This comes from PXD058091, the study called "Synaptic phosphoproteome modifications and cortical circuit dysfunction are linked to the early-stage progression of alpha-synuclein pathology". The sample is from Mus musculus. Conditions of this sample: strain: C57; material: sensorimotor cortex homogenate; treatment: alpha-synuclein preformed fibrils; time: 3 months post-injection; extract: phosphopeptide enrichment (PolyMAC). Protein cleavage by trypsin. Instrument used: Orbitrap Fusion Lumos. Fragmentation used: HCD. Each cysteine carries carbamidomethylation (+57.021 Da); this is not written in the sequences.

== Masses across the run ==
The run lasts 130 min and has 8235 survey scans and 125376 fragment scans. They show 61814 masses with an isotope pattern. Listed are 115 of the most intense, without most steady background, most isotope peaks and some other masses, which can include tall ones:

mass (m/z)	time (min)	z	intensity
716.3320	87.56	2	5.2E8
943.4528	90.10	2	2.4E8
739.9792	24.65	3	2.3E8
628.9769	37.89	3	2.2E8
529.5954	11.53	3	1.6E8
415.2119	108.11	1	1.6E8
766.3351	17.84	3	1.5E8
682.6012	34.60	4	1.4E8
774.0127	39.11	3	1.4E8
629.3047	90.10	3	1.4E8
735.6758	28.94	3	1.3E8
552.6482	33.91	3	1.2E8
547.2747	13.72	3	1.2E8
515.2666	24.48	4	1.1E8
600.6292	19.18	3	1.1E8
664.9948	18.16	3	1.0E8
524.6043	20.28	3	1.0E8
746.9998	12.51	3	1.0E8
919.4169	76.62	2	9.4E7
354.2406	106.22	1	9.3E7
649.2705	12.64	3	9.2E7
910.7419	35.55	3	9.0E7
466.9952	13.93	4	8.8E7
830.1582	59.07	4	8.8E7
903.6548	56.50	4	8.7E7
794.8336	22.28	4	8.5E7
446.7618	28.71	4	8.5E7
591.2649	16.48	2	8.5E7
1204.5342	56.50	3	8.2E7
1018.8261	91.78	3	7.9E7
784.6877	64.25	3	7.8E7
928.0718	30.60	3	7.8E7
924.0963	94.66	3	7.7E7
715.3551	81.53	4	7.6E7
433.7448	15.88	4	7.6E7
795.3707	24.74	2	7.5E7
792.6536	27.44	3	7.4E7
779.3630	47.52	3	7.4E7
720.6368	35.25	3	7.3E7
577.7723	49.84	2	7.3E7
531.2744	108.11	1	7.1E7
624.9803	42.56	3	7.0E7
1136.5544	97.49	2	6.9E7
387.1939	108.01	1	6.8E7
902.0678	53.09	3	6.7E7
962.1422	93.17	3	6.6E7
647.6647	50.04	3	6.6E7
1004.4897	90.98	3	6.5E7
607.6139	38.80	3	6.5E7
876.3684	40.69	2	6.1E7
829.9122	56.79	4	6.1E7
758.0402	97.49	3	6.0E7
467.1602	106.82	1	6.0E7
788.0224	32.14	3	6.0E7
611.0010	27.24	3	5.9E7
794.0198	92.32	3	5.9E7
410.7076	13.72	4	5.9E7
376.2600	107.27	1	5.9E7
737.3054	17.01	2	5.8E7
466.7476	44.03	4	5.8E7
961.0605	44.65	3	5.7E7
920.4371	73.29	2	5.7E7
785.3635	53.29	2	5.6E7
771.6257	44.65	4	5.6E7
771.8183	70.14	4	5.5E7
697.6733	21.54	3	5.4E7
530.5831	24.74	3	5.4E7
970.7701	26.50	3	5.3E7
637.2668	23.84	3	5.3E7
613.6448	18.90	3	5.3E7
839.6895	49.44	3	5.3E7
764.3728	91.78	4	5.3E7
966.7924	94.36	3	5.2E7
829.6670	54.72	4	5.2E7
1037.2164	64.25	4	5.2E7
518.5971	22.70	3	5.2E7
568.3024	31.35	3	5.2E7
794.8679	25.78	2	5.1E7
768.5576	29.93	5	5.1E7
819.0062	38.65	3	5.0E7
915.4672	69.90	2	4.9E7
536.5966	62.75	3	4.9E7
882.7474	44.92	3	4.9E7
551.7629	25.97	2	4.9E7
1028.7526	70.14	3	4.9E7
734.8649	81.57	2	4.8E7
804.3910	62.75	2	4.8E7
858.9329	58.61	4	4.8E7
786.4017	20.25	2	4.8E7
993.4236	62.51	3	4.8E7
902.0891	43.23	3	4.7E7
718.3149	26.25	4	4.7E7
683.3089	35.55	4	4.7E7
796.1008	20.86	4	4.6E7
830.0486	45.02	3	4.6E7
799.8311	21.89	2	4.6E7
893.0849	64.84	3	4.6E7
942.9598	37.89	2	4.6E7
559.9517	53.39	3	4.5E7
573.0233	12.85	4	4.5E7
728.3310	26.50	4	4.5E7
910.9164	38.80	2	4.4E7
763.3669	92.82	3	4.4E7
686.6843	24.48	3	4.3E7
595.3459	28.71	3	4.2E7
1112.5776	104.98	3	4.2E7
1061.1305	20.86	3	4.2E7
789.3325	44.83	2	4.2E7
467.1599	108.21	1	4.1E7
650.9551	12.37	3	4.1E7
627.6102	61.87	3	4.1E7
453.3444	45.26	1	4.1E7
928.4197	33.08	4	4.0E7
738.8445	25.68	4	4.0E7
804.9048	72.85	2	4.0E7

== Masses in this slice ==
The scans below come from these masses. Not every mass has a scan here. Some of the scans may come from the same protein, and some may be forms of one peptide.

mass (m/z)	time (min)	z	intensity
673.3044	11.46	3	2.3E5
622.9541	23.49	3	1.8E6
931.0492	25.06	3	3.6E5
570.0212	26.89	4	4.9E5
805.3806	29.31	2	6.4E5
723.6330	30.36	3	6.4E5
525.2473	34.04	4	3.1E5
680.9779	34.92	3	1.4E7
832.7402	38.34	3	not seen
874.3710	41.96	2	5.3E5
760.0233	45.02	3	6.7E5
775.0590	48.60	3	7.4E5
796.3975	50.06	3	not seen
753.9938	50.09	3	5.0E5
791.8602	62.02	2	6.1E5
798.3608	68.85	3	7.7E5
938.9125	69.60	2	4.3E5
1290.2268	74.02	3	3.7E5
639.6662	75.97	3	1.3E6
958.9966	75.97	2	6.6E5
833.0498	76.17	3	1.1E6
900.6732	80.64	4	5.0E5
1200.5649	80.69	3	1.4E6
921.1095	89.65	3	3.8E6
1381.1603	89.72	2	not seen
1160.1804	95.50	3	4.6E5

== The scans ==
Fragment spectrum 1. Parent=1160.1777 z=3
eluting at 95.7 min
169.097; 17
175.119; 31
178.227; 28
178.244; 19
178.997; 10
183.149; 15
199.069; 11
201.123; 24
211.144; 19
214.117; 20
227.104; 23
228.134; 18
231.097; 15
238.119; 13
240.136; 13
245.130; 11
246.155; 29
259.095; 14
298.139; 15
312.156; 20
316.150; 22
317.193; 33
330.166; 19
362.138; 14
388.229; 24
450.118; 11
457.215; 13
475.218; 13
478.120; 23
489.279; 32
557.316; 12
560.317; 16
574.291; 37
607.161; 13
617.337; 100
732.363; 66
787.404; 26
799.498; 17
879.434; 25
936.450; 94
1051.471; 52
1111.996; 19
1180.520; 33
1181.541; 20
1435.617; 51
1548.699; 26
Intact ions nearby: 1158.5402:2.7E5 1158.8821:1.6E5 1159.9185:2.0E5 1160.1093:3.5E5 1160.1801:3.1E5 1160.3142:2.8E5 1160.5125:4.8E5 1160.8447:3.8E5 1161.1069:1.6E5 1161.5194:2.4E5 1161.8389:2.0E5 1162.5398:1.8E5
Hits:
1. VTEMLVNVLNICSDDELGS(ph)EEDGFDGATAAAR - very strong, 99%
Peak annotations: y1 (175.119); b2 (201.123); int VN (214.117); int LN (228.134); int TE (231.097); int ML (245.130); y2 (246.155); int EE (259.095); b3-H2O (312.156); y3 (317.193); b3 (330.166); int TEM (362.138); y4 (388.229); int TEML (475.218); int CSDD (478.120); y5 (489.279); y6 (560.317); b5 (574.291); y7 (617.337); y8 (732.363); b7 (787.404); y9 (879.434); y10 (936.450); y11 (1051.471); y12 (1180.520); y15-H3PO4 (1435.617); y16-H3PO4 (1548.699)

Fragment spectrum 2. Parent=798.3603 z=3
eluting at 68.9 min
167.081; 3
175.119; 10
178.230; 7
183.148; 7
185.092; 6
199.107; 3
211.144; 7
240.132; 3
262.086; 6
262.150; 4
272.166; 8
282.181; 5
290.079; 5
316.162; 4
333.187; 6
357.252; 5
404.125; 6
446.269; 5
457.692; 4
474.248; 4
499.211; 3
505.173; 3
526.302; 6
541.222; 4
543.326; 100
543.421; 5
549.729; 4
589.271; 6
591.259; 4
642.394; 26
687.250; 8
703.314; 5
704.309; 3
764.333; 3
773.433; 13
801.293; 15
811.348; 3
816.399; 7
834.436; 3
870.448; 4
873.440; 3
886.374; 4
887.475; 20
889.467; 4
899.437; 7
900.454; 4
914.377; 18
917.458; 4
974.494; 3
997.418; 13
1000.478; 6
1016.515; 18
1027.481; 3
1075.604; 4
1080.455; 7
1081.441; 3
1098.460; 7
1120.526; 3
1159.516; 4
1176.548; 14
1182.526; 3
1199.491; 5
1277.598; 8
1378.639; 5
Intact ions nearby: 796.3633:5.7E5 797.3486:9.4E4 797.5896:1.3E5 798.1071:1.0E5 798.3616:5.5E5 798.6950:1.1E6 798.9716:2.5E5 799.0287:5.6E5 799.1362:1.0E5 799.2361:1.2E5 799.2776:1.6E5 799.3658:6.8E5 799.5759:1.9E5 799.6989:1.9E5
Hits:
1. TRS(ph)FDNLTTTCENMVPLASR - strong, 85%
2. T(ph)RSFDNLTTTCENMVPLASR - very weak, 15%
The fragments leave the site open.
Peak annotations under the best match: y1 (175.119); int PL-CO (183.148); int PL (211.144); int TC (262.086); y2 (262.150); y5 2+ (272.166); int PLA (282.181); int CE (290.079); y3-NH3 (316.162); y3 (333.187); int CEN (404.125); y4 (446.269); b7 2+ (457.692); b4-H3PO4 (474.248); b8-H2O 2+ (499.211); int TCEN (505.173); y5-NH3 (526.302); y5 (543.326); b9-H2O 2+ (549.729); b5-H3PO4 (589.271); y6 (642.394); b5 (687.250); b6-H3PO4 (703.314); y7 (773.433); b6 (801.293); b7-H3PO4 (816.399); y8-NH3 (870.448); y8 (887.475); b7 (914.377); b8-H2O (997.418); y9 (1016.515); b9-H2O (1098.460); y10-NH3 (1159.516); y10 (1176.548); y11 (1277.598); y12 (1378.639)

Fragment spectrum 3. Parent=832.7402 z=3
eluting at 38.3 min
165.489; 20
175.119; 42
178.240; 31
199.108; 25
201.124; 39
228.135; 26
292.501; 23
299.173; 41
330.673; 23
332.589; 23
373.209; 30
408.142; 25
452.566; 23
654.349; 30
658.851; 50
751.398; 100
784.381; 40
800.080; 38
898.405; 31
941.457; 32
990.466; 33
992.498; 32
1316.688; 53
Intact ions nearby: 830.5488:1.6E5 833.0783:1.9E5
Hits:
1. AAVGVTGNDITT(ph)PPNKEPPPSPEK - very weak, 30%
2. AAVGVT(ph)GNDITTPPNKEPPPSPEK - very weak, 15%
3. AAVGVTGNDIT(ph)TPPNKEPPPSPEK - very weak, 10%
The fragments leave the site open.
Peak annotations under the best match: int VT (201.124); int AVG (228.135); b4 (299.173); y3 (373.209); y6 (654.349); y12 2+ (658.851); y7 (751.398); precursor-H3PO4 3+ (800.080); y18-H2O 2+ (990.466); y12 (1316.688)

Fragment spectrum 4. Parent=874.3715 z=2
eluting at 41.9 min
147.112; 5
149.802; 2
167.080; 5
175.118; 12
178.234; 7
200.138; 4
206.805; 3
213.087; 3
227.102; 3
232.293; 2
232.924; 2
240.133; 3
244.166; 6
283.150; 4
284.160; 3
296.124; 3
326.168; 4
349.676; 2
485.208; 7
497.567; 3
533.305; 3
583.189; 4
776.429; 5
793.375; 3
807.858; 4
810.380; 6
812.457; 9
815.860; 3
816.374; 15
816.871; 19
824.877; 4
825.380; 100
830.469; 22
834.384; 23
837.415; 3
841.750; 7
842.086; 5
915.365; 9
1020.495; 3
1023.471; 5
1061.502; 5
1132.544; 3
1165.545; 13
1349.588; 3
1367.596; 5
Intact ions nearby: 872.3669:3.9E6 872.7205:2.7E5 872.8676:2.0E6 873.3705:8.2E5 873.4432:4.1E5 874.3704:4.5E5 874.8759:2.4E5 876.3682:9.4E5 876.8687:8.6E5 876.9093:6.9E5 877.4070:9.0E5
Hits:
1. RGS(ph)SDAATEMESLSAR - strong, 85%
2. RGSS(ph)DAATEMESLSAR - very weak, 5%
The fragments leave the site open.
Peak annotations under the best match: y1 (175.118); b3-H3PO4 (283.150); b5-H3PO4 (485.208); y5 (533.305); b5 (583.189); y7 (793.375); precursor-H3PO4 2+ (825.380); y9 (1023.471); y11 (1165.545); y13-H2O (1349.588); y13 (1367.596)

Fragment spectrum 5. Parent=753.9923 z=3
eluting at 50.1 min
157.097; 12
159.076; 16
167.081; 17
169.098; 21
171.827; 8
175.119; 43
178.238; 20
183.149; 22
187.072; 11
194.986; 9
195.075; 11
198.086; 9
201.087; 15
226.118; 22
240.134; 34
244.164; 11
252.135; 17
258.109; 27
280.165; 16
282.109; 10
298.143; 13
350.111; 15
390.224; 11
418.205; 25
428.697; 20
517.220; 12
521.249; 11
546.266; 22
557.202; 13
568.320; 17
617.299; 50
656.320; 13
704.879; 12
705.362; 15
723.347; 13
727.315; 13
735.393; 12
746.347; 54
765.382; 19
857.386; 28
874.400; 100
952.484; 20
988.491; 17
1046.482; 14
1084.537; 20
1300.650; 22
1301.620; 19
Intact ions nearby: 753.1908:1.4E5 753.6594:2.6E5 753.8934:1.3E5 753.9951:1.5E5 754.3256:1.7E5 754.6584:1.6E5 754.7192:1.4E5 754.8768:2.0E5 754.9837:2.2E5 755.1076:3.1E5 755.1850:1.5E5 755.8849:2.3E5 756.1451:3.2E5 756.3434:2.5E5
Hits:
1. ASVGDSSQEFS(ph)PIQEAQQDR via the M+1 peak - strong, 90%
2. ASVGDSS(ph)QEFSPIQEAQQDR via the M+1 peak - very weak, 5%
The fragments leave the site open.
Peak annotations under the best match: int VG (157.097); b2 (159.076); y1 (175.119); int EA (201.087); b3-H2O (240.134); int QE (258.109); y3 (418.205); y7-H2O 2+ (428.697); b6 (517.220); y4 (546.266); y5 (617.299); y6 (746.347); y7-NH3 (857.386); y7 (874.400); y9 (1084.537)

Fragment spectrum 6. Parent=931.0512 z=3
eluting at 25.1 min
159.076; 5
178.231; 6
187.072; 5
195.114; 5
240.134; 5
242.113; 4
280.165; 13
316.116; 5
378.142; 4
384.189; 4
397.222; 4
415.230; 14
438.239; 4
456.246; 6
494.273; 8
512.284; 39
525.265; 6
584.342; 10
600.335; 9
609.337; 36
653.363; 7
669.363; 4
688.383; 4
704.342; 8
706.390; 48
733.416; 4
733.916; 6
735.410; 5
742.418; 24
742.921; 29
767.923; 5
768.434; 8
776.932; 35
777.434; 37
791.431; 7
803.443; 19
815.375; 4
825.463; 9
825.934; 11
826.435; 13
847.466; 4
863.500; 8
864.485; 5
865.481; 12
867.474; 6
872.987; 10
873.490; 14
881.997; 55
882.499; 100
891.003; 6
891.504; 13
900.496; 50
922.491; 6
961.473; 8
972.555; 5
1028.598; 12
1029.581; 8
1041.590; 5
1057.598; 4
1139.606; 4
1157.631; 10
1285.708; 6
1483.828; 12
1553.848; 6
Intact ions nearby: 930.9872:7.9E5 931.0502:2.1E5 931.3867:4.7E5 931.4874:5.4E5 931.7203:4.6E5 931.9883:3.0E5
Hits:
1. DAEAGGSQSQTPGSTASS(ph)EPVS(ph)PVQEK - very weak, 20%
2. DAEAGGSQSQTPGSTAS(ph)SEPVS(ph)PVQEK - very weak, 10%
3. DAEAGGSQSQT(ph)PGSTASSEPVS(ph)PVQEK - very weak, 5%
The fragments leave the site open.
Peak annotations under the best match: a2 (159.076); b2 (187.072); b3 (316.116); y5 (600.335); y6-H3PO4 (669.363); y7-H3PO4 (768.434); y8-H3PO4 (865.481)

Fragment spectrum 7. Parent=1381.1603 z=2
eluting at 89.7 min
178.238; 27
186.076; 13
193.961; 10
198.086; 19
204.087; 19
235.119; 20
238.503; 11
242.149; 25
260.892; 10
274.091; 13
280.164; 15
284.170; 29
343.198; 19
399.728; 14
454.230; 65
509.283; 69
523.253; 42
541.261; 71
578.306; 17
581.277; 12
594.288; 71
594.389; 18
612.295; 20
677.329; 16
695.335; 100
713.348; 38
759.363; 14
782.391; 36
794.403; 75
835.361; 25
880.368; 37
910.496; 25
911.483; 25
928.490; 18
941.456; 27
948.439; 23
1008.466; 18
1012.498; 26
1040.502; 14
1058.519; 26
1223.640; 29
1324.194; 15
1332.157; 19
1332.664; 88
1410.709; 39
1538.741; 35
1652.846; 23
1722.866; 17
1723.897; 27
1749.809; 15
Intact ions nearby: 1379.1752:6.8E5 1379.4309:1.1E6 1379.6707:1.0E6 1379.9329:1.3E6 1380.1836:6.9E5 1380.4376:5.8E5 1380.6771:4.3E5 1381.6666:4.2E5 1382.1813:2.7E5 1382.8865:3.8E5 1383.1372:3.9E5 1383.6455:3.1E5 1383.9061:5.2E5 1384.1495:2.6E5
Hits:
1. (pyro)-QTLQSATVEAIEADEAIKGFS(ph)PQHK - very strong, 99%
Peak annotations: int LQ (242.149); y2 (284.170); int TLQ (343.198); b4 (454.230); y4 (509.283); b5-H2O (523.253); b5 (541.261); y5-H3PO4 (578.306); b6-H2O (594.288); b6 (612.295); b7-H2O (695.335); b7 (713.348); y7-H3PO4 (782.391); b8-H2O (794.403); y7 (880.368); y8-H3PO4 (910.496); b9 (941.456); y8 (1008.466); b10 (1012.498); y11-H3PO4 (1223.640); precursor-H3PO4 2+ (1332.157); y14-H3PO4 (1538.741); y16-H3PO4 (1722.866); y15 (1749.809)

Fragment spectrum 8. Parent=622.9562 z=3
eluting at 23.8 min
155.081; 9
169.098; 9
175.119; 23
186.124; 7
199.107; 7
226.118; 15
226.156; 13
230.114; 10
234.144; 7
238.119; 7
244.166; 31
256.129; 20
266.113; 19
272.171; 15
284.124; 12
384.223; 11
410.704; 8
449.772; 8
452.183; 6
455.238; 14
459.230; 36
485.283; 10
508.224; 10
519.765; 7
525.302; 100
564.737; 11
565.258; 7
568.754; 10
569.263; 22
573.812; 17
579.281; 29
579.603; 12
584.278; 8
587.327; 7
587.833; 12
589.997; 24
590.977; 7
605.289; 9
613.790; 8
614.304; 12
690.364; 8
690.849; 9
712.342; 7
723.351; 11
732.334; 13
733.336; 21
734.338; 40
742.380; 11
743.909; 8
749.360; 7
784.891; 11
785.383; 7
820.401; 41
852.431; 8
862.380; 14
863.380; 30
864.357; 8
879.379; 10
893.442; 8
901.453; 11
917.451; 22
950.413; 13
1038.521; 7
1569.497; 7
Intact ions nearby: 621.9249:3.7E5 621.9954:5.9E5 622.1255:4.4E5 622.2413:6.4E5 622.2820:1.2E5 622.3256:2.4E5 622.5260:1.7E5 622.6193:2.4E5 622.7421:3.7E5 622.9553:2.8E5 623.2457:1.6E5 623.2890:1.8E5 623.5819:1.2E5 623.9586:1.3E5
Hits:
1. RNTT(ph)PTGAAPPAGMTSTR - weak, 60%
2. RNT(ph)TPTGAAPPAGMTSTR - very weak, 20%
3. RNTTPT(ph)GAAPPAGMTSTR - very weak, 10%
The fragments leave the site open.
Peak annotations under the best match: y1 (175.119); y8 2+ (410.704); b4-H3PO4 (455.238); y9 2+ (459.230); y7 (723.351); y8 (820.401); b9-H3PO4 (852.431); b8 (879.379); y9 (917.451); b9 (950.413)

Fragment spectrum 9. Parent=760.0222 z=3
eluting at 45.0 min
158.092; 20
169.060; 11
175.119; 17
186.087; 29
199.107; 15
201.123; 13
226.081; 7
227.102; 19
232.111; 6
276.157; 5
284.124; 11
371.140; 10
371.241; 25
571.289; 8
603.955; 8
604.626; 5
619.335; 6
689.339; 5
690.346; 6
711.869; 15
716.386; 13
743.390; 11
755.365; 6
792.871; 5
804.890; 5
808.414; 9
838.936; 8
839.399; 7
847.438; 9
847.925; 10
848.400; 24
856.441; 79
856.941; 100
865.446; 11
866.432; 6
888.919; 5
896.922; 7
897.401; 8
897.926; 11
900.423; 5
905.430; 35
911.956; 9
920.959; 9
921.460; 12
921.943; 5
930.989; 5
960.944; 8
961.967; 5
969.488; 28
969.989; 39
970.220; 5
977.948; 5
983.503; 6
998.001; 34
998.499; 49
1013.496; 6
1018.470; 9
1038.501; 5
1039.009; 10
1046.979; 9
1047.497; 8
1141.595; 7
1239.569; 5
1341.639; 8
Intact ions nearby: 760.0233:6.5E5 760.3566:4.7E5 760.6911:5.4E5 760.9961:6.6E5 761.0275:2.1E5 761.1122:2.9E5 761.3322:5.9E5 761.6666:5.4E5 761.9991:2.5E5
Hits:
1. NAGPEPETSRPSPLGSYS(ph)PVR - moderate, 65%
2. NAGPEPETSRPSPLGS(ph)YSPVR - very weak, 20%
The fragments leave the site open.
Peak annotations under the best match: a2 (158.092); b2-NH3 (169.060); y1 (175.119); b2 (186.087); int PE-CO (199.107); b3-NH3 (226.081); int PE (227.102); int GPE (284.124); y3 (371.241); y12-H2O 2+ (689.339); y6-H3PO4 (690.346); y14-H3PO4 2+ (743.390); y15-NH3 2+ (848.400); y16-H3PO4 2+ (856.441); y16-H3PO4 2+ iso1 (856.941); y16-NH3 2+ (896.922); y16 2+ (905.430); y17-H3PO4 2+ (920.959); y17-H3PO4 2+ iso1 (921.460); y17-H2O 2+ (960.944); y18-H3PO4 2+ (969.488); y18-H3PO4 2+ iso1 (969.989); y19-H3PO4 2+ (998.001); y19-H3PO4 2+ iso1 (998.499); y18 2+ (1018.470); y19 2+ (1046.979); y11-H3PO4 (1141.595); y11 (1239.569)

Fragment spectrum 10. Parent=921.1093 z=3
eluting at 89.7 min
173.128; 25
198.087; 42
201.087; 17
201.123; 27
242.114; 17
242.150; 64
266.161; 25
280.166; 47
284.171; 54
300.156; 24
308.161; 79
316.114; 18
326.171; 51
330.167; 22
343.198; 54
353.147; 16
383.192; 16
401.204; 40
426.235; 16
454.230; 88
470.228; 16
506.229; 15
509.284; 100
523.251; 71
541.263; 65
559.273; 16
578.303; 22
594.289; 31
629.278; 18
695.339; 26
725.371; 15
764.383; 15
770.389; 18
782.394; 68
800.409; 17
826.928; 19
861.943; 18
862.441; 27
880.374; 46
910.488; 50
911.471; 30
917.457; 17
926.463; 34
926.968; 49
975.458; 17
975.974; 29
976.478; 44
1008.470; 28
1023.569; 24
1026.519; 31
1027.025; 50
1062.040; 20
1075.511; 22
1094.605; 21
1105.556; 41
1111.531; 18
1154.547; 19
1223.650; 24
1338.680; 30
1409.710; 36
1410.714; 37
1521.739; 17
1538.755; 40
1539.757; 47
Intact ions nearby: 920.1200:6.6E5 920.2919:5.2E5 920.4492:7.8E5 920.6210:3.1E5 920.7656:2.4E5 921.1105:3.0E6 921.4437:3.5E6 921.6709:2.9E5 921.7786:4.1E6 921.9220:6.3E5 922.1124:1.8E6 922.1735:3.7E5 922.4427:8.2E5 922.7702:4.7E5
Same neutral mass as scan 7, in a different charge state and at about the same time. Recurring here: scan 7's b4, b5, y2, y4, y7 and y8.
Hits:
1. (pyro)-QTLQSATVEAIEADEAIKGFS(ph)PQHK - very strong, 99%
Peak annotations: int TV-CO (173.128); int EA (201.087); int TV (201.123); int LQ (242.150); y2-H2O (266.161); y2 (284.171); int VEA (300.156); b3-H2O (308.161); int EAD (316.114); b3 (326.171); int TVE (330.167); int TLQ (343.198); int ATVE (401.204); a4 (426.235); b4 (454.230); y4 (509.284); b5-H2O (523.251); b5 (541.263); y5-H3PO4 (578.303); b6-H2O (594.289); b7-H2O (695.339); y6-H3PO4 (725.371); y7-H3PO4 (782.394); y16-H3PO4 2+ (861.943); y16-H3PO4 2+ iso1 (862.441); y7 (880.374); y8-H3PO4 (910.488); y17-H3PO4 2+ (926.463); y17-H3PO4 2+ iso1 (926.968); y17 2+ (975.458); y8 (1008.470); y9-H3PO4 (1023.569); y19-H3PO4 2+ (1026.519); y19-H3PO4 2+ iso1 (1027.025); y20-H3PO4 2+ (1062.040); y19 2+ (1075.511); y10-H3PO4 (1094.605); y21-H3PO4 2+ (1105.556); y21 2+ (1154.547); y11-H3PO4 (1223.650); y12-H3PO4 (1338.680); y13-H3PO4 (1409.710); y13-H3PO4 iso1 (1410.714); y14-H3PO4 (1538.755); y14-H3PO4 iso1 (1539.757)

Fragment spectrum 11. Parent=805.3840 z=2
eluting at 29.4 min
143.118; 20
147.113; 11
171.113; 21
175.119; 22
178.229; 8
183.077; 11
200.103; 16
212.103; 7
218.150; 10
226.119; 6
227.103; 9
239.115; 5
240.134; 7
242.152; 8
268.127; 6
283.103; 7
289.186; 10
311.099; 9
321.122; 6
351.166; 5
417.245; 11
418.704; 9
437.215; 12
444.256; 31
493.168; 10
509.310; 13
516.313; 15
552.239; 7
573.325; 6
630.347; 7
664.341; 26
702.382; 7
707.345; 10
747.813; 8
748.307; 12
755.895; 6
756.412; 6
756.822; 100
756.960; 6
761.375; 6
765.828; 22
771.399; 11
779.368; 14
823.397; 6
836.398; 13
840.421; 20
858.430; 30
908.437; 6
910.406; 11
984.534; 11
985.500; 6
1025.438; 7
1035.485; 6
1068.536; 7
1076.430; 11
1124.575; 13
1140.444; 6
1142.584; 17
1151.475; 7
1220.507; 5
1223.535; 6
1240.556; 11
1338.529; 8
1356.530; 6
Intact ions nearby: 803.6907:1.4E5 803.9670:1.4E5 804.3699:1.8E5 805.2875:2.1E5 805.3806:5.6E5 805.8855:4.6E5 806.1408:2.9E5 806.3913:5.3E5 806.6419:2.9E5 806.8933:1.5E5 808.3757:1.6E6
Hits:
1. AVAQGNLSS(ph)ADVQAAK - strong, 85%
2. AVAQGNLS(ph)SADVQAAK - very weak, 15%
The fragments leave the site open.
Peak annotations under the best match: a2 (143.118); y1 (147.113); b2 (171.113); y2 (218.150); b3 (242.152); y3 (289.186); y4 (417.245); y5 (516.313); y7 (702.382); y8-H3PO4 (771.399); y9-H3PO4 (858.430); b11-H2O (1076.430); y12-H3PO4 (1142.584); y12-NH3 (1223.535); y12 (1240.556)

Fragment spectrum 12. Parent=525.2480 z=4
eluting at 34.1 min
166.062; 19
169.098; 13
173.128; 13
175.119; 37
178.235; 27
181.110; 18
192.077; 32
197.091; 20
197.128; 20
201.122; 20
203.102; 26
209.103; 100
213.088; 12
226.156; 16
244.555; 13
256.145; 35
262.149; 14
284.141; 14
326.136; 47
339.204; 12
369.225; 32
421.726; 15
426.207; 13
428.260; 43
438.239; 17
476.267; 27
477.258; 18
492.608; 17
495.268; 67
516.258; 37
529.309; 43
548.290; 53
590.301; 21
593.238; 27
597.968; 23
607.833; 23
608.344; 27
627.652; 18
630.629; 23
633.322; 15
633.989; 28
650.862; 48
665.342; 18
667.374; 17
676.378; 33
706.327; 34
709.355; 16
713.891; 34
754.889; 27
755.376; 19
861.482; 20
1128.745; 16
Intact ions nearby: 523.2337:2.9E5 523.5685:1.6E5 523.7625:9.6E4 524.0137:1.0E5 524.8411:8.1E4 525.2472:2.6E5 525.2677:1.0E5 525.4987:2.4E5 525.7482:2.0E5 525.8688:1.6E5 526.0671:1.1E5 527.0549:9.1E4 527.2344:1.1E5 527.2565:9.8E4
Hits:
1. AHPWTKDS(ph)PGAGHFTPGVR - moderate, 80%
2. AHPWT(ph)KDSPGAGHFTPGVR - very weak, 10%
The fragments leave the site open.
Peak annotations under the best match: y1 (175.119); a2 (181.110); b2 (209.103); y4 (428.260); y5 (529.309); y11 2+ (548.290); y17 3+ (630.629); y6 (676.378); y15-H3PO4 2+ (754.889)

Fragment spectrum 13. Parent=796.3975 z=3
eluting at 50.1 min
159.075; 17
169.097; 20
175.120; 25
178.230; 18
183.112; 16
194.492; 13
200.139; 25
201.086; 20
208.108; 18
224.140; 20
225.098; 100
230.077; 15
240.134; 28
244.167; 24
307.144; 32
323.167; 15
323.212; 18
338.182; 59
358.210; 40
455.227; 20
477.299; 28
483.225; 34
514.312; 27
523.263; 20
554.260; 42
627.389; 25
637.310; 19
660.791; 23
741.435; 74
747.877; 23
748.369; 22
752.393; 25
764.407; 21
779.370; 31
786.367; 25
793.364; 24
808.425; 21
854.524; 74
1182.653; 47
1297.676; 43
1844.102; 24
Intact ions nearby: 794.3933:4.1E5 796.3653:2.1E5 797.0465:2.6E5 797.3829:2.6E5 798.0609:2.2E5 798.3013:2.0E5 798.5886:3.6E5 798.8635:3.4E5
Hits:
1. SHLGQNS(ph)SSLNGGDVINLRPNK - very weak, 30%
2. SHLGQNSSS(ph)LNGGDVINLRPNK - very weak, 30%
3. SHLGQNSS(ph)SLNGGDVINLRPNK - very weak, 30%
The fragments leave the site open.
Peak annotations under the best match: b2 (225.098); int GGD (230.077); b3 (338.182); y3 (358.210); y8 2+ (477.299); y4 (514.312); b5 (523.263); b11-H3PO4 2+ (554.260); y5 (627.389); b6 (637.310); y6 (741.435); b8-H3PO4 (793.364); y7 (854.524); y11 (1182.653)

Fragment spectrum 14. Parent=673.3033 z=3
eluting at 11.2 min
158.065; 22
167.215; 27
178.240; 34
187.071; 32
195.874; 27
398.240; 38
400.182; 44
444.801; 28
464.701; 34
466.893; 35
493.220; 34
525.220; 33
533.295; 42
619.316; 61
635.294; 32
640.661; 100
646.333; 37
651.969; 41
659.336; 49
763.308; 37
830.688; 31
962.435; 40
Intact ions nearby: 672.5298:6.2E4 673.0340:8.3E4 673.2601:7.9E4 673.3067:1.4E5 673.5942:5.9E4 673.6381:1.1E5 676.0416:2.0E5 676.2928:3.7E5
Hits:
1. VRAHS(ph)PAEGASSESSSPGPK - strong, 90%
Peak annotations: y4 (398.240); b7 2+ (400.182); b8 2+ (464.701); b9 2+ (493.220); b5-H3PO4 (533.295); y7 (659.336); y10 (962.435)

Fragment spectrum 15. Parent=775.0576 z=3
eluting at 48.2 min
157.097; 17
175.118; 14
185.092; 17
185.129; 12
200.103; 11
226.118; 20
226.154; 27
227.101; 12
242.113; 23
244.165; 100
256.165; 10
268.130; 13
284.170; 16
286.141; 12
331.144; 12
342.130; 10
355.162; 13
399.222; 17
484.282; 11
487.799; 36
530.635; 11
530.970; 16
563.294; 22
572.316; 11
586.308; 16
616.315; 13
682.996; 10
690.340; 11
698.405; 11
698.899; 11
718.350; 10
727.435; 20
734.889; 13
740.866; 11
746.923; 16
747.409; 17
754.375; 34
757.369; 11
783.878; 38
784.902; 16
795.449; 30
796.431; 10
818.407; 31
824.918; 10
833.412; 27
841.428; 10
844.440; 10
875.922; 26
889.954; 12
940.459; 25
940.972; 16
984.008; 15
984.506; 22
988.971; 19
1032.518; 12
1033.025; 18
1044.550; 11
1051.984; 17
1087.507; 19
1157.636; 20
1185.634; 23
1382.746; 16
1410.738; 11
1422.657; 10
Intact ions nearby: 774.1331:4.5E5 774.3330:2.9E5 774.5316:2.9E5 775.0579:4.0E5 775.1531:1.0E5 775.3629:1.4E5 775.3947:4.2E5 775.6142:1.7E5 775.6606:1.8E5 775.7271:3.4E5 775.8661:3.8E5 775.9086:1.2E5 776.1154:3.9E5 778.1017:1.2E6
Hits:
1. ATSPSTLVSTGPSSRS(ph)PATTLPK - weak, 50%
2. ATSPSTLVSTGPSS(ph)RSPATTLPK - very weak, 15%
3. ATSPSTLVST(ph)GPSSRSPATTLPK - very weak, 10%
4. ATSPSTLVSTGPS(ph)SRSPATTLPK - very weak, 10%
The fragments leave the site open.
Peak annotations under the best match: y2-H2O (226.154); b3-H2O (242.113); y2 (244.165); int TSP-H2O (268.130); int TSP (286.141); int PSTL (399.222); y7 (727.435); y15-H3PO4 2+ (734.889); y15 2+ (783.878); y16 2+ (833.412); b9 (844.440); y17 2+ (889.954); b11-H2O (984.506); y20 2+ (1032.518); y20 2+ iso1 (1033.025)

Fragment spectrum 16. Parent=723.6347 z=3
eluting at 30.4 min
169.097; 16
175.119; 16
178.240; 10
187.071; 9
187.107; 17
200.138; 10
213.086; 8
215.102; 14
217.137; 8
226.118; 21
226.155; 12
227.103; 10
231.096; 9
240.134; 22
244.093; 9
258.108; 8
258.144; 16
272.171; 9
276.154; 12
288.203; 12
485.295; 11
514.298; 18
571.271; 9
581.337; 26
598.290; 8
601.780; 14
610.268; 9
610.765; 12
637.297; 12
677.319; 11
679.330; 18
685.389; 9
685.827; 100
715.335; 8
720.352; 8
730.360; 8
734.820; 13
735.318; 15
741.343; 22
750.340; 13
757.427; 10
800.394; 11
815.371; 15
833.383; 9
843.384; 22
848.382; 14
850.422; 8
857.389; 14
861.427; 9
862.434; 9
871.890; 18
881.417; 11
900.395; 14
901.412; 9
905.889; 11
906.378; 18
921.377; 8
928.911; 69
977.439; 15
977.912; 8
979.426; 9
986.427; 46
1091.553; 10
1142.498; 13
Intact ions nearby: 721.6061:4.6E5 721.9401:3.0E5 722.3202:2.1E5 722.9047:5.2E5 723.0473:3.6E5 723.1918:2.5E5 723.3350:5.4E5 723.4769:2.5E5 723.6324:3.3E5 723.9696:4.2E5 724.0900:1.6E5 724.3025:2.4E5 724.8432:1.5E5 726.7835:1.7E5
Hits:
1. VDGGGGEEPAGS(ph)FEDAEGPRR - very strong, 99%
Peak annotations: int PA (169.097); y1 (175.119); int GE (187.071); a2 (187.107); b2 (215.102); int PAG (226.118); int EP (227.103); int GGE (244.093); int AEG (258.108); y4 (485.295); y11-H3PO4 2+ (601.780); y12-H3PO4 2+ (637.297); y13-H3PO4 2+ (685.827); y13 2+ (734.820); y13 2+ iso1 (735.318); y14-H3PO4 2+ (750.340); y7 (800.394); y16-H3PO4 2+ (843.384); y17-H3PO4 2+ (871.890); y18-H3PO4 2+ (900.395); y19-H3PO4 2+ (928.911); y19 2+ (977.912); y20-H3PO4 2+ (986.427)

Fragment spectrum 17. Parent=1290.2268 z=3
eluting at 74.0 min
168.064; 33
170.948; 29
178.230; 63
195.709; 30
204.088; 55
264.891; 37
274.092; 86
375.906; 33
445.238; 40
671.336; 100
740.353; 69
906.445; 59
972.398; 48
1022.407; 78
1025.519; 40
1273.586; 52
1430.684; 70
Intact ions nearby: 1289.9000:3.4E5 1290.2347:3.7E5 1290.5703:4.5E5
Hits:
1. LGCGVELIKDTEDPDDEGEGEDGLSITPSS(ph)PEGGSPK via the M+2 peak - weak, 50%
Peak annotations: y5 (445.238); y7 (671.336); y8-H3PO4 (740.353); y10 (1022.407); b13 (1430.684)

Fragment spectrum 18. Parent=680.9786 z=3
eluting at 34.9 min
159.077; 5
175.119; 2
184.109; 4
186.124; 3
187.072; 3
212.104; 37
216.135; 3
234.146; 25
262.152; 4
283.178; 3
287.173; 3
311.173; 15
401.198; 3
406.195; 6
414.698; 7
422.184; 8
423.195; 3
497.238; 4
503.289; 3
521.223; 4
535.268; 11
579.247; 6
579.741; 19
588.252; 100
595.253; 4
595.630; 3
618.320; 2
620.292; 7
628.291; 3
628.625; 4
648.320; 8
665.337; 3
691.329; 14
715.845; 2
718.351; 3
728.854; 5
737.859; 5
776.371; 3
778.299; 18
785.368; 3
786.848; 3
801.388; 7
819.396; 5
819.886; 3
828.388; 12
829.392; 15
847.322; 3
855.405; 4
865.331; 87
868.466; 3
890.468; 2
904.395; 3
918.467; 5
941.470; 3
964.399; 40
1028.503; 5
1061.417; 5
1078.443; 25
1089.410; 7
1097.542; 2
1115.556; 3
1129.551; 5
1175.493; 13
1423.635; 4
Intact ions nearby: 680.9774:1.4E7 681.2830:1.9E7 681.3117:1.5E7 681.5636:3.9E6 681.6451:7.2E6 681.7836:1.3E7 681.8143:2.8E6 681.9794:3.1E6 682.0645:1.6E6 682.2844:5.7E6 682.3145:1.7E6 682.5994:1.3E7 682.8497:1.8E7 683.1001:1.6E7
Hits:
1. SAKS(ph)EESLTSLHAVDGDSK - moderate, 70%
2. SAKSEES(ph)LTSLHAVDGDSK - very weak, 25%
The fragments leave the site open.
Peak annotations under the best match: b2 (159.077); y2-H2O (216.135); y2 (234.146); b3 (287.173); y4 (406.195); y8 2+ (414.698); y5 (521.223); y6 (620.292); y17 3+ (628.291); y17 3+ iso1 (628.625); precursor-H3PO4 3+ (648.320); y13 2+ (665.337); y7 (691.329); y8 (828.388); b17-H3PO4 2+ (855.405); b17 2+ (904.395); y9 (941.470); y10 (1028.503); b11-H3PO4 (1115.556); y11 (1129.551)

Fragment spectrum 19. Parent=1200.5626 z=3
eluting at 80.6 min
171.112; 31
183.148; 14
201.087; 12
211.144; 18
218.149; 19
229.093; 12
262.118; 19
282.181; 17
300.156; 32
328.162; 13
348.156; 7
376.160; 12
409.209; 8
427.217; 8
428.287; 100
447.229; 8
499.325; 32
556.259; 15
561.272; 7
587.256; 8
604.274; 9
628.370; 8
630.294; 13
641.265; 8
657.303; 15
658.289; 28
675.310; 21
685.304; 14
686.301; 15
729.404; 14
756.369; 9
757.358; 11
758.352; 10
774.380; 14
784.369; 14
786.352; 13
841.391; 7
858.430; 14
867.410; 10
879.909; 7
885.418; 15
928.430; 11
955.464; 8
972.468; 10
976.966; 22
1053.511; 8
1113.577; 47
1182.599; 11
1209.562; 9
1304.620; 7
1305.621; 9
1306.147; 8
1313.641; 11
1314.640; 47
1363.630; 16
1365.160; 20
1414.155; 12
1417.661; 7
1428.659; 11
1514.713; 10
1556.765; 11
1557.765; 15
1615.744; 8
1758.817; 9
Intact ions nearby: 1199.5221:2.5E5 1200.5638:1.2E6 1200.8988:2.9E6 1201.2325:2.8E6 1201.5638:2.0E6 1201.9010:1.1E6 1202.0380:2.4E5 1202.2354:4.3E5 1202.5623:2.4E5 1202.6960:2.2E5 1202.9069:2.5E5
Hits:
1. VAEFNNVTPLSEEEVTSVKDMS(ph)PSAETEAPLAK - very strong, 98%
Peak annotations: b2 (171.112); int PL-CO (183.148); int AE (201.087); int PL (211.144); y2 (218.149); int NN (229.093); int FN (262.118); int APL (282.181); b3 (300.156); int NNV (328.162); int AEF (348.156); int FNN (376.160); int PLSE (427.217); y4 (428.287); b4 (447.229); y5 (499.325); int PLSEE (556.259); b5 (561.272); y6 (628.370); b6-H2O (657.303); b6-NH3 (658.289); b6 (675.310); int PLSEEE (685.304); y7 (729.404); b7-H2O (756.369); b7-NH3 (757.358); b7 (774.380); b9-NH3 (955.464); b9 (972.468); y11 (1113.577); y12-H3PO4 (1182.599); y24-H2O 2+ (1305.621); y13-H3PO4 (1313.641); y14-H3PO4 (1428.659); y15-H3PO4 (1556.765); y15-H3PO4 iso1 (1557.765)

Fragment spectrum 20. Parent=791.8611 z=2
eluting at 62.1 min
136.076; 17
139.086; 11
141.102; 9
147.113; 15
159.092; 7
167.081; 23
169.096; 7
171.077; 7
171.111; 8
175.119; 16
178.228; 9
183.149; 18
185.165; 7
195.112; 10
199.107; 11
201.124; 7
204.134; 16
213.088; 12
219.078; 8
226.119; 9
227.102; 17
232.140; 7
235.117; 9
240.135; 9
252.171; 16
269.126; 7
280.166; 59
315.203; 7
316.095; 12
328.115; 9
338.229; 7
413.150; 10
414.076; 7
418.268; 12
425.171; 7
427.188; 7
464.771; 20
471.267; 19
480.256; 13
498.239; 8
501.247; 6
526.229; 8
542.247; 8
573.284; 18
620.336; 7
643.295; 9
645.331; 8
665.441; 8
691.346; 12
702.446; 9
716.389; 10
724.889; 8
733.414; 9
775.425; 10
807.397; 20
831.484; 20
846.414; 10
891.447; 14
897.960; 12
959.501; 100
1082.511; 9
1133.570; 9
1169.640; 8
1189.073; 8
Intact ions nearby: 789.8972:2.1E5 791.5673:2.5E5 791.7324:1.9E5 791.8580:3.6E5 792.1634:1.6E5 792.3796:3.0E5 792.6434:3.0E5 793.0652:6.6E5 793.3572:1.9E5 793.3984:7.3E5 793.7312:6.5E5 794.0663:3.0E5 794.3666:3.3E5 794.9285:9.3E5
Hits:
1. DMS(ph)PLPESEVTLGK - very strong, 99%
Peak annotations: y1 (147.113); y2 (204.134); a2 (219.078); b3-H3PO4 (316.095); b4-H3PO4 (413.150); b3 (414.076); y4 (418.268); y9 2+ (480.256); b5-H3PO4 (526.229); int PESEV (542.247); int PESEVT (643.295); y7-NH3 (716.389); y7 (733.414); y9 (959.501); y11 (1169.640)

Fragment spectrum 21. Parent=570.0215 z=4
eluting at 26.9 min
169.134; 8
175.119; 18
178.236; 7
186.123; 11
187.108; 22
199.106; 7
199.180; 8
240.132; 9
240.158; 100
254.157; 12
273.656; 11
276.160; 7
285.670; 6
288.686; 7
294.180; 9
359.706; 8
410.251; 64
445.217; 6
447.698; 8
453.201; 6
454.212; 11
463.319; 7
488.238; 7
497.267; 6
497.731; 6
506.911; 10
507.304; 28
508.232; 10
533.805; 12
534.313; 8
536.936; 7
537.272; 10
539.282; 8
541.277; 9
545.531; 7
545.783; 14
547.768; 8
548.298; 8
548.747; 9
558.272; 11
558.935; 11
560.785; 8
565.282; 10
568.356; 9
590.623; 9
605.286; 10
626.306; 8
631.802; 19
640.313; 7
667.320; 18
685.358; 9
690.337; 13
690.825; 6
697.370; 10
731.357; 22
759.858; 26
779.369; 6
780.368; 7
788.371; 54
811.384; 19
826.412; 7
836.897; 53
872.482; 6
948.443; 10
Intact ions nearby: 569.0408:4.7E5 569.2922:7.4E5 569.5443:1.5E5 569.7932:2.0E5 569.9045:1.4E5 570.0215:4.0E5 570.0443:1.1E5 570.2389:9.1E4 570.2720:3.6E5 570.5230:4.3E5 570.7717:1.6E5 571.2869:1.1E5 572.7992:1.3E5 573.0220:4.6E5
Hits:
1. RLGT(ph)PPGGGAAGKEHGNSVCFK - very strong, 99%
Peak annotations: int GK (186.123); int SV (187.108); b5-H3PO4 2+ (254.157); y2 (294.180); b8-H3PO4 2+ (359.706); b4-H3PO4 (410.251); y12 3+ (445.217); y3 (454.212); y15 3+ (506.911); b5-H3PO4 (507.304); b4 (508.232); precursor-H3PO4 4+ (545.531); precursor-H3PO4 4+ iso1 (545.783); y17 3+ (558.272); y18 3+ (590.623); b5 (605.286); y11 2+ (631.802); y5 (640.313); y12 2+ (667.320); y14 2+ (731.357); y15 2+ (759.858); y16-H2O 2+ (779.369); y16 2+ (788.371); y7 (811.384); y17 2+ (836.897); y8 (948.443)

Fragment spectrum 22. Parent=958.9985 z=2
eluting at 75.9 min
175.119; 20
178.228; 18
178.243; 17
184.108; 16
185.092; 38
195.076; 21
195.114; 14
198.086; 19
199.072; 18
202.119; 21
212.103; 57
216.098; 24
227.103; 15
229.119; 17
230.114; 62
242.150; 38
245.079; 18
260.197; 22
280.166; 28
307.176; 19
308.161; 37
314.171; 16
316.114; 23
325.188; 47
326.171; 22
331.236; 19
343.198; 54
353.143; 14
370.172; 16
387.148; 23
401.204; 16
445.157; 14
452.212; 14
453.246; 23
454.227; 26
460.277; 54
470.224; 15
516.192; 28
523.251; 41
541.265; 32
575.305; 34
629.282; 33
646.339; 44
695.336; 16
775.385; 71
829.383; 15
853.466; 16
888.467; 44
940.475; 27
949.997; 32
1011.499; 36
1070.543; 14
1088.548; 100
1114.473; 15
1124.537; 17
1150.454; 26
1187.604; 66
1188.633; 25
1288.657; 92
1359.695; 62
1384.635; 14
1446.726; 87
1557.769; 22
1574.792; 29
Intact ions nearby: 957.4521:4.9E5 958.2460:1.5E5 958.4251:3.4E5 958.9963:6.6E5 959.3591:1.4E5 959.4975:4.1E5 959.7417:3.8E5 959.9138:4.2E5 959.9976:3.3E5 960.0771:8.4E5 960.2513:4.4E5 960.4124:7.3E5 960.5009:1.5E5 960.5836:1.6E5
Hits:
1. QTLQSATVEAIEADEAIK - very strong, 99%
Peak annotations: int QS-H2O (198.086); a2 (202.119); b2-H2O (212.103); int QS (216.098); int VE (229.119); b2 (230.114); int LQ (242.150); int DE (245.079); y2 (260.197); int EAI (314.171); int EAD (316.114); b3-H2O (325.188); b3-NH3 (326.171); y3 (331.236); b3 (343.198); int ATVE (401.204); int EADE (445.157); b4-H2O (453.246); b4-NH3 (454.227); y4 (460.277); b5-NH3 (541.265); y5 (575.305); y6 (646.339); y7 (775.385); y8 (888.467); b9-H2O (940.475); precursor-H2O 2+ (949.997); b10-H2O (1011.499); y10-H2O (1070.543); y10 (1088.548); y11 (1187.604); y12 (1288.657); y13 (1359.695); y14 (1446.726); y15-NH3 (1557.769); y15 (1574.792)

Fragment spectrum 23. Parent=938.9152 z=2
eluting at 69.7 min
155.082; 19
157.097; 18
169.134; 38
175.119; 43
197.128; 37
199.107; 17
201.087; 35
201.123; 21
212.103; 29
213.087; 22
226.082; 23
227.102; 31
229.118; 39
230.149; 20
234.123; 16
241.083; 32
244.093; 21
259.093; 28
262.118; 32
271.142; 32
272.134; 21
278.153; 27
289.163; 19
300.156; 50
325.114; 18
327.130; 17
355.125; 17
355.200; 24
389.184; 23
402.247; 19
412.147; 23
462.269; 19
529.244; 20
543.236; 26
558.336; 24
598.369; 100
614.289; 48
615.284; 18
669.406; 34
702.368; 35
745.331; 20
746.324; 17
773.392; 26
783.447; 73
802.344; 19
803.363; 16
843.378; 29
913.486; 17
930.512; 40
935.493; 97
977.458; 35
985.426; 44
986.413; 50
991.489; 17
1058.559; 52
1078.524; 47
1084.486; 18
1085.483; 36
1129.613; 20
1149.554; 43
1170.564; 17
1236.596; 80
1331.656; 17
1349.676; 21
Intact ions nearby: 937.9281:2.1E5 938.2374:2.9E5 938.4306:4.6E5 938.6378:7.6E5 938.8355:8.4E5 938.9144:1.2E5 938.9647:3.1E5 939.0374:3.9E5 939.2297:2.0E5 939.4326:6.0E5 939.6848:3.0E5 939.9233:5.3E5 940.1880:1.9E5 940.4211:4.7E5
Hits:
1. S(ph)SSDALSASFNGDVLGNR - moderate, 65%
2. SSS(ph)DALSASFNGDVLGNR - very weak, 15%
3. SS(ph)SDALSASFNGDVLGNR - very weak, 10%
The fragments leave the site open.
Peak annotations under the best match: y1 (175.119); b3-H3PO4 (244.093); y2-NH3 (272.134); y2 (289.163); b6-H3PO4 (543.236); y5 (558.336); y9 (991.489); y10 (1078.524); y11 (1149.554); y12 (1236.596); y13-H2O (1331.656); y13 (1349.676)

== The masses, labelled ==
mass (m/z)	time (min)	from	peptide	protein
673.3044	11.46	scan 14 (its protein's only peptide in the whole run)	VRAHS(ph)PAEGASSESSSPGPK	Flcn (rests on one peptide)
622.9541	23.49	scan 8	RNTT(ph)PTGAAPPAGMTSTR (site uncertain)	Map4
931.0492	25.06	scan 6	DAEAGGSQSQTPGSTASS(ph)EPVS(ph)PVQEK (only a guess)	Arhgap32, if the peptide is right
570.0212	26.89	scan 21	RLGT(ph)PPGGGAAGKEHGNSVCFK	Hcn1
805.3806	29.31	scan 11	AVAQGNLSS(ph)ADVQAAK (site uncertain)	Uqcrc2
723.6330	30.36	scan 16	VDGGGGEEPAGS(ph)FEDAEGPRR	Hcn1
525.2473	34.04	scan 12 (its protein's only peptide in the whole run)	AHPWTKDS(ph)PGAGHFTPGVR (site uncertain)	Gsk3b (rests on one peptide)
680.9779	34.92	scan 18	SAKS(ph)EESLTSLHAVDGDSK (site uncertain)	Arhgap32
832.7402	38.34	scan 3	AAVGVTGNDITT(ph)PPNKEPPPSPEK (only a guess)	Map4, if the peptide is right
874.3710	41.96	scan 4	RGS(ph)SDAATEMESLSAR (site uncertain)	Unc80
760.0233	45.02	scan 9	NAGPEPETSRPSPLGSYS(ph)PVR (site uncertain)	Rusc2
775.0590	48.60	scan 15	ATSPSTLVSTGPSSRS(ph)PATTLPK (site uncertain)	Map4
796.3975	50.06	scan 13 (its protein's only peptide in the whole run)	SHLGQNS(ph)SSLNGGDVINLRPNK (site uncertain)	Rab23 (rests on one peptide)
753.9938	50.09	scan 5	ASVGDSSQEFS(ph)PIQEAQQDR via the M+1 peak (site uncertain)	Rusc2
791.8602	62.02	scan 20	DMS(ph)PLPESEVTLGK	Map4
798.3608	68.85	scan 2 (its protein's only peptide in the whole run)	TRS(ph)FDNLTTTCENMVPLASR (site uncertain)	Mtmr3 (rests on one peptide)
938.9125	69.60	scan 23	S(ph)SSDALSASFNGDVLGNR (site uncertain)	Arhgap32
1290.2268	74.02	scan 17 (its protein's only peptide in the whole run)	LGCGVELIKDTEDPDDEGEGEDGLSITPSS(ph)PEGGSPK via the M+2 peak (uncertain)	Ppp1r3f, if the peptide is right (rests on one peptide)
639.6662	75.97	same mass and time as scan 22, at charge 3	QTLQSATVEAIEADEAIK	Ppp3ca
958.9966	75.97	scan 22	QTLQSATVEAIEADEAIK	Ppp3ca
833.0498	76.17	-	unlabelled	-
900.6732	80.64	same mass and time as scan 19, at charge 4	VAEFNNVTPLSEEEVTSVKDMS(ph)PSAETEAPLAK	Map4
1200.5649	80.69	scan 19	VAEFNNVTPLSEEEVTSVKDMS(ph)PSAETEAPLAK	Map4
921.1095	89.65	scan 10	(pyro)-QTLQSATVEAIEADEAIKGFS(ph)PQHK	Ppp3ca
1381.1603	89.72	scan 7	(pyro)-QTLQSATVEAIEADEAIKGFS(ph)PQHK	Ppp3ca
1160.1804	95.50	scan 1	VTEMLVNVLNICSDDELGS(ph)EEDGFDGATAAAR	Ppp3ca

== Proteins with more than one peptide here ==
- Scans 1, 7, 10 and 22: 3 peptides of Protein phosphatase 3 catalytic subunit alpha (Ppp3ca, P63328). These scans cover residues 361-392 and 442-466 of its 521 residues.
- Scans 5 and 9: 2 peptides of AP-4 complex accessory subunit RUSC2 (Rusc2, Q80U22). These scans cover residues 562-581 and 759-779 of its 1514 residues.
- Scans 8, 15, 19 and 20: 4 peptides of Microtubule-associated protein 4 (Map4, P27546). These scans cover residues 473-486, 496-528, 783-805 and 844-861 of its 1125 residues. Scan 3 may belong here too.
- Scans 16 and 21: 2 peptides of Potassium/sodium hyperpolarization-activated cyclic nucleotide-gated channel 1 (Hcn1, O88704). These scans cover residues 36-78 of its 910 residues.
- Scans 18 and 23: 2 peptides of Rho GTPase-activating protein 32 (Arhgap32, Q811P8). These scans cover residues 703-721 and 730-747 of its 2089 residues. Scan 6 may belong here too.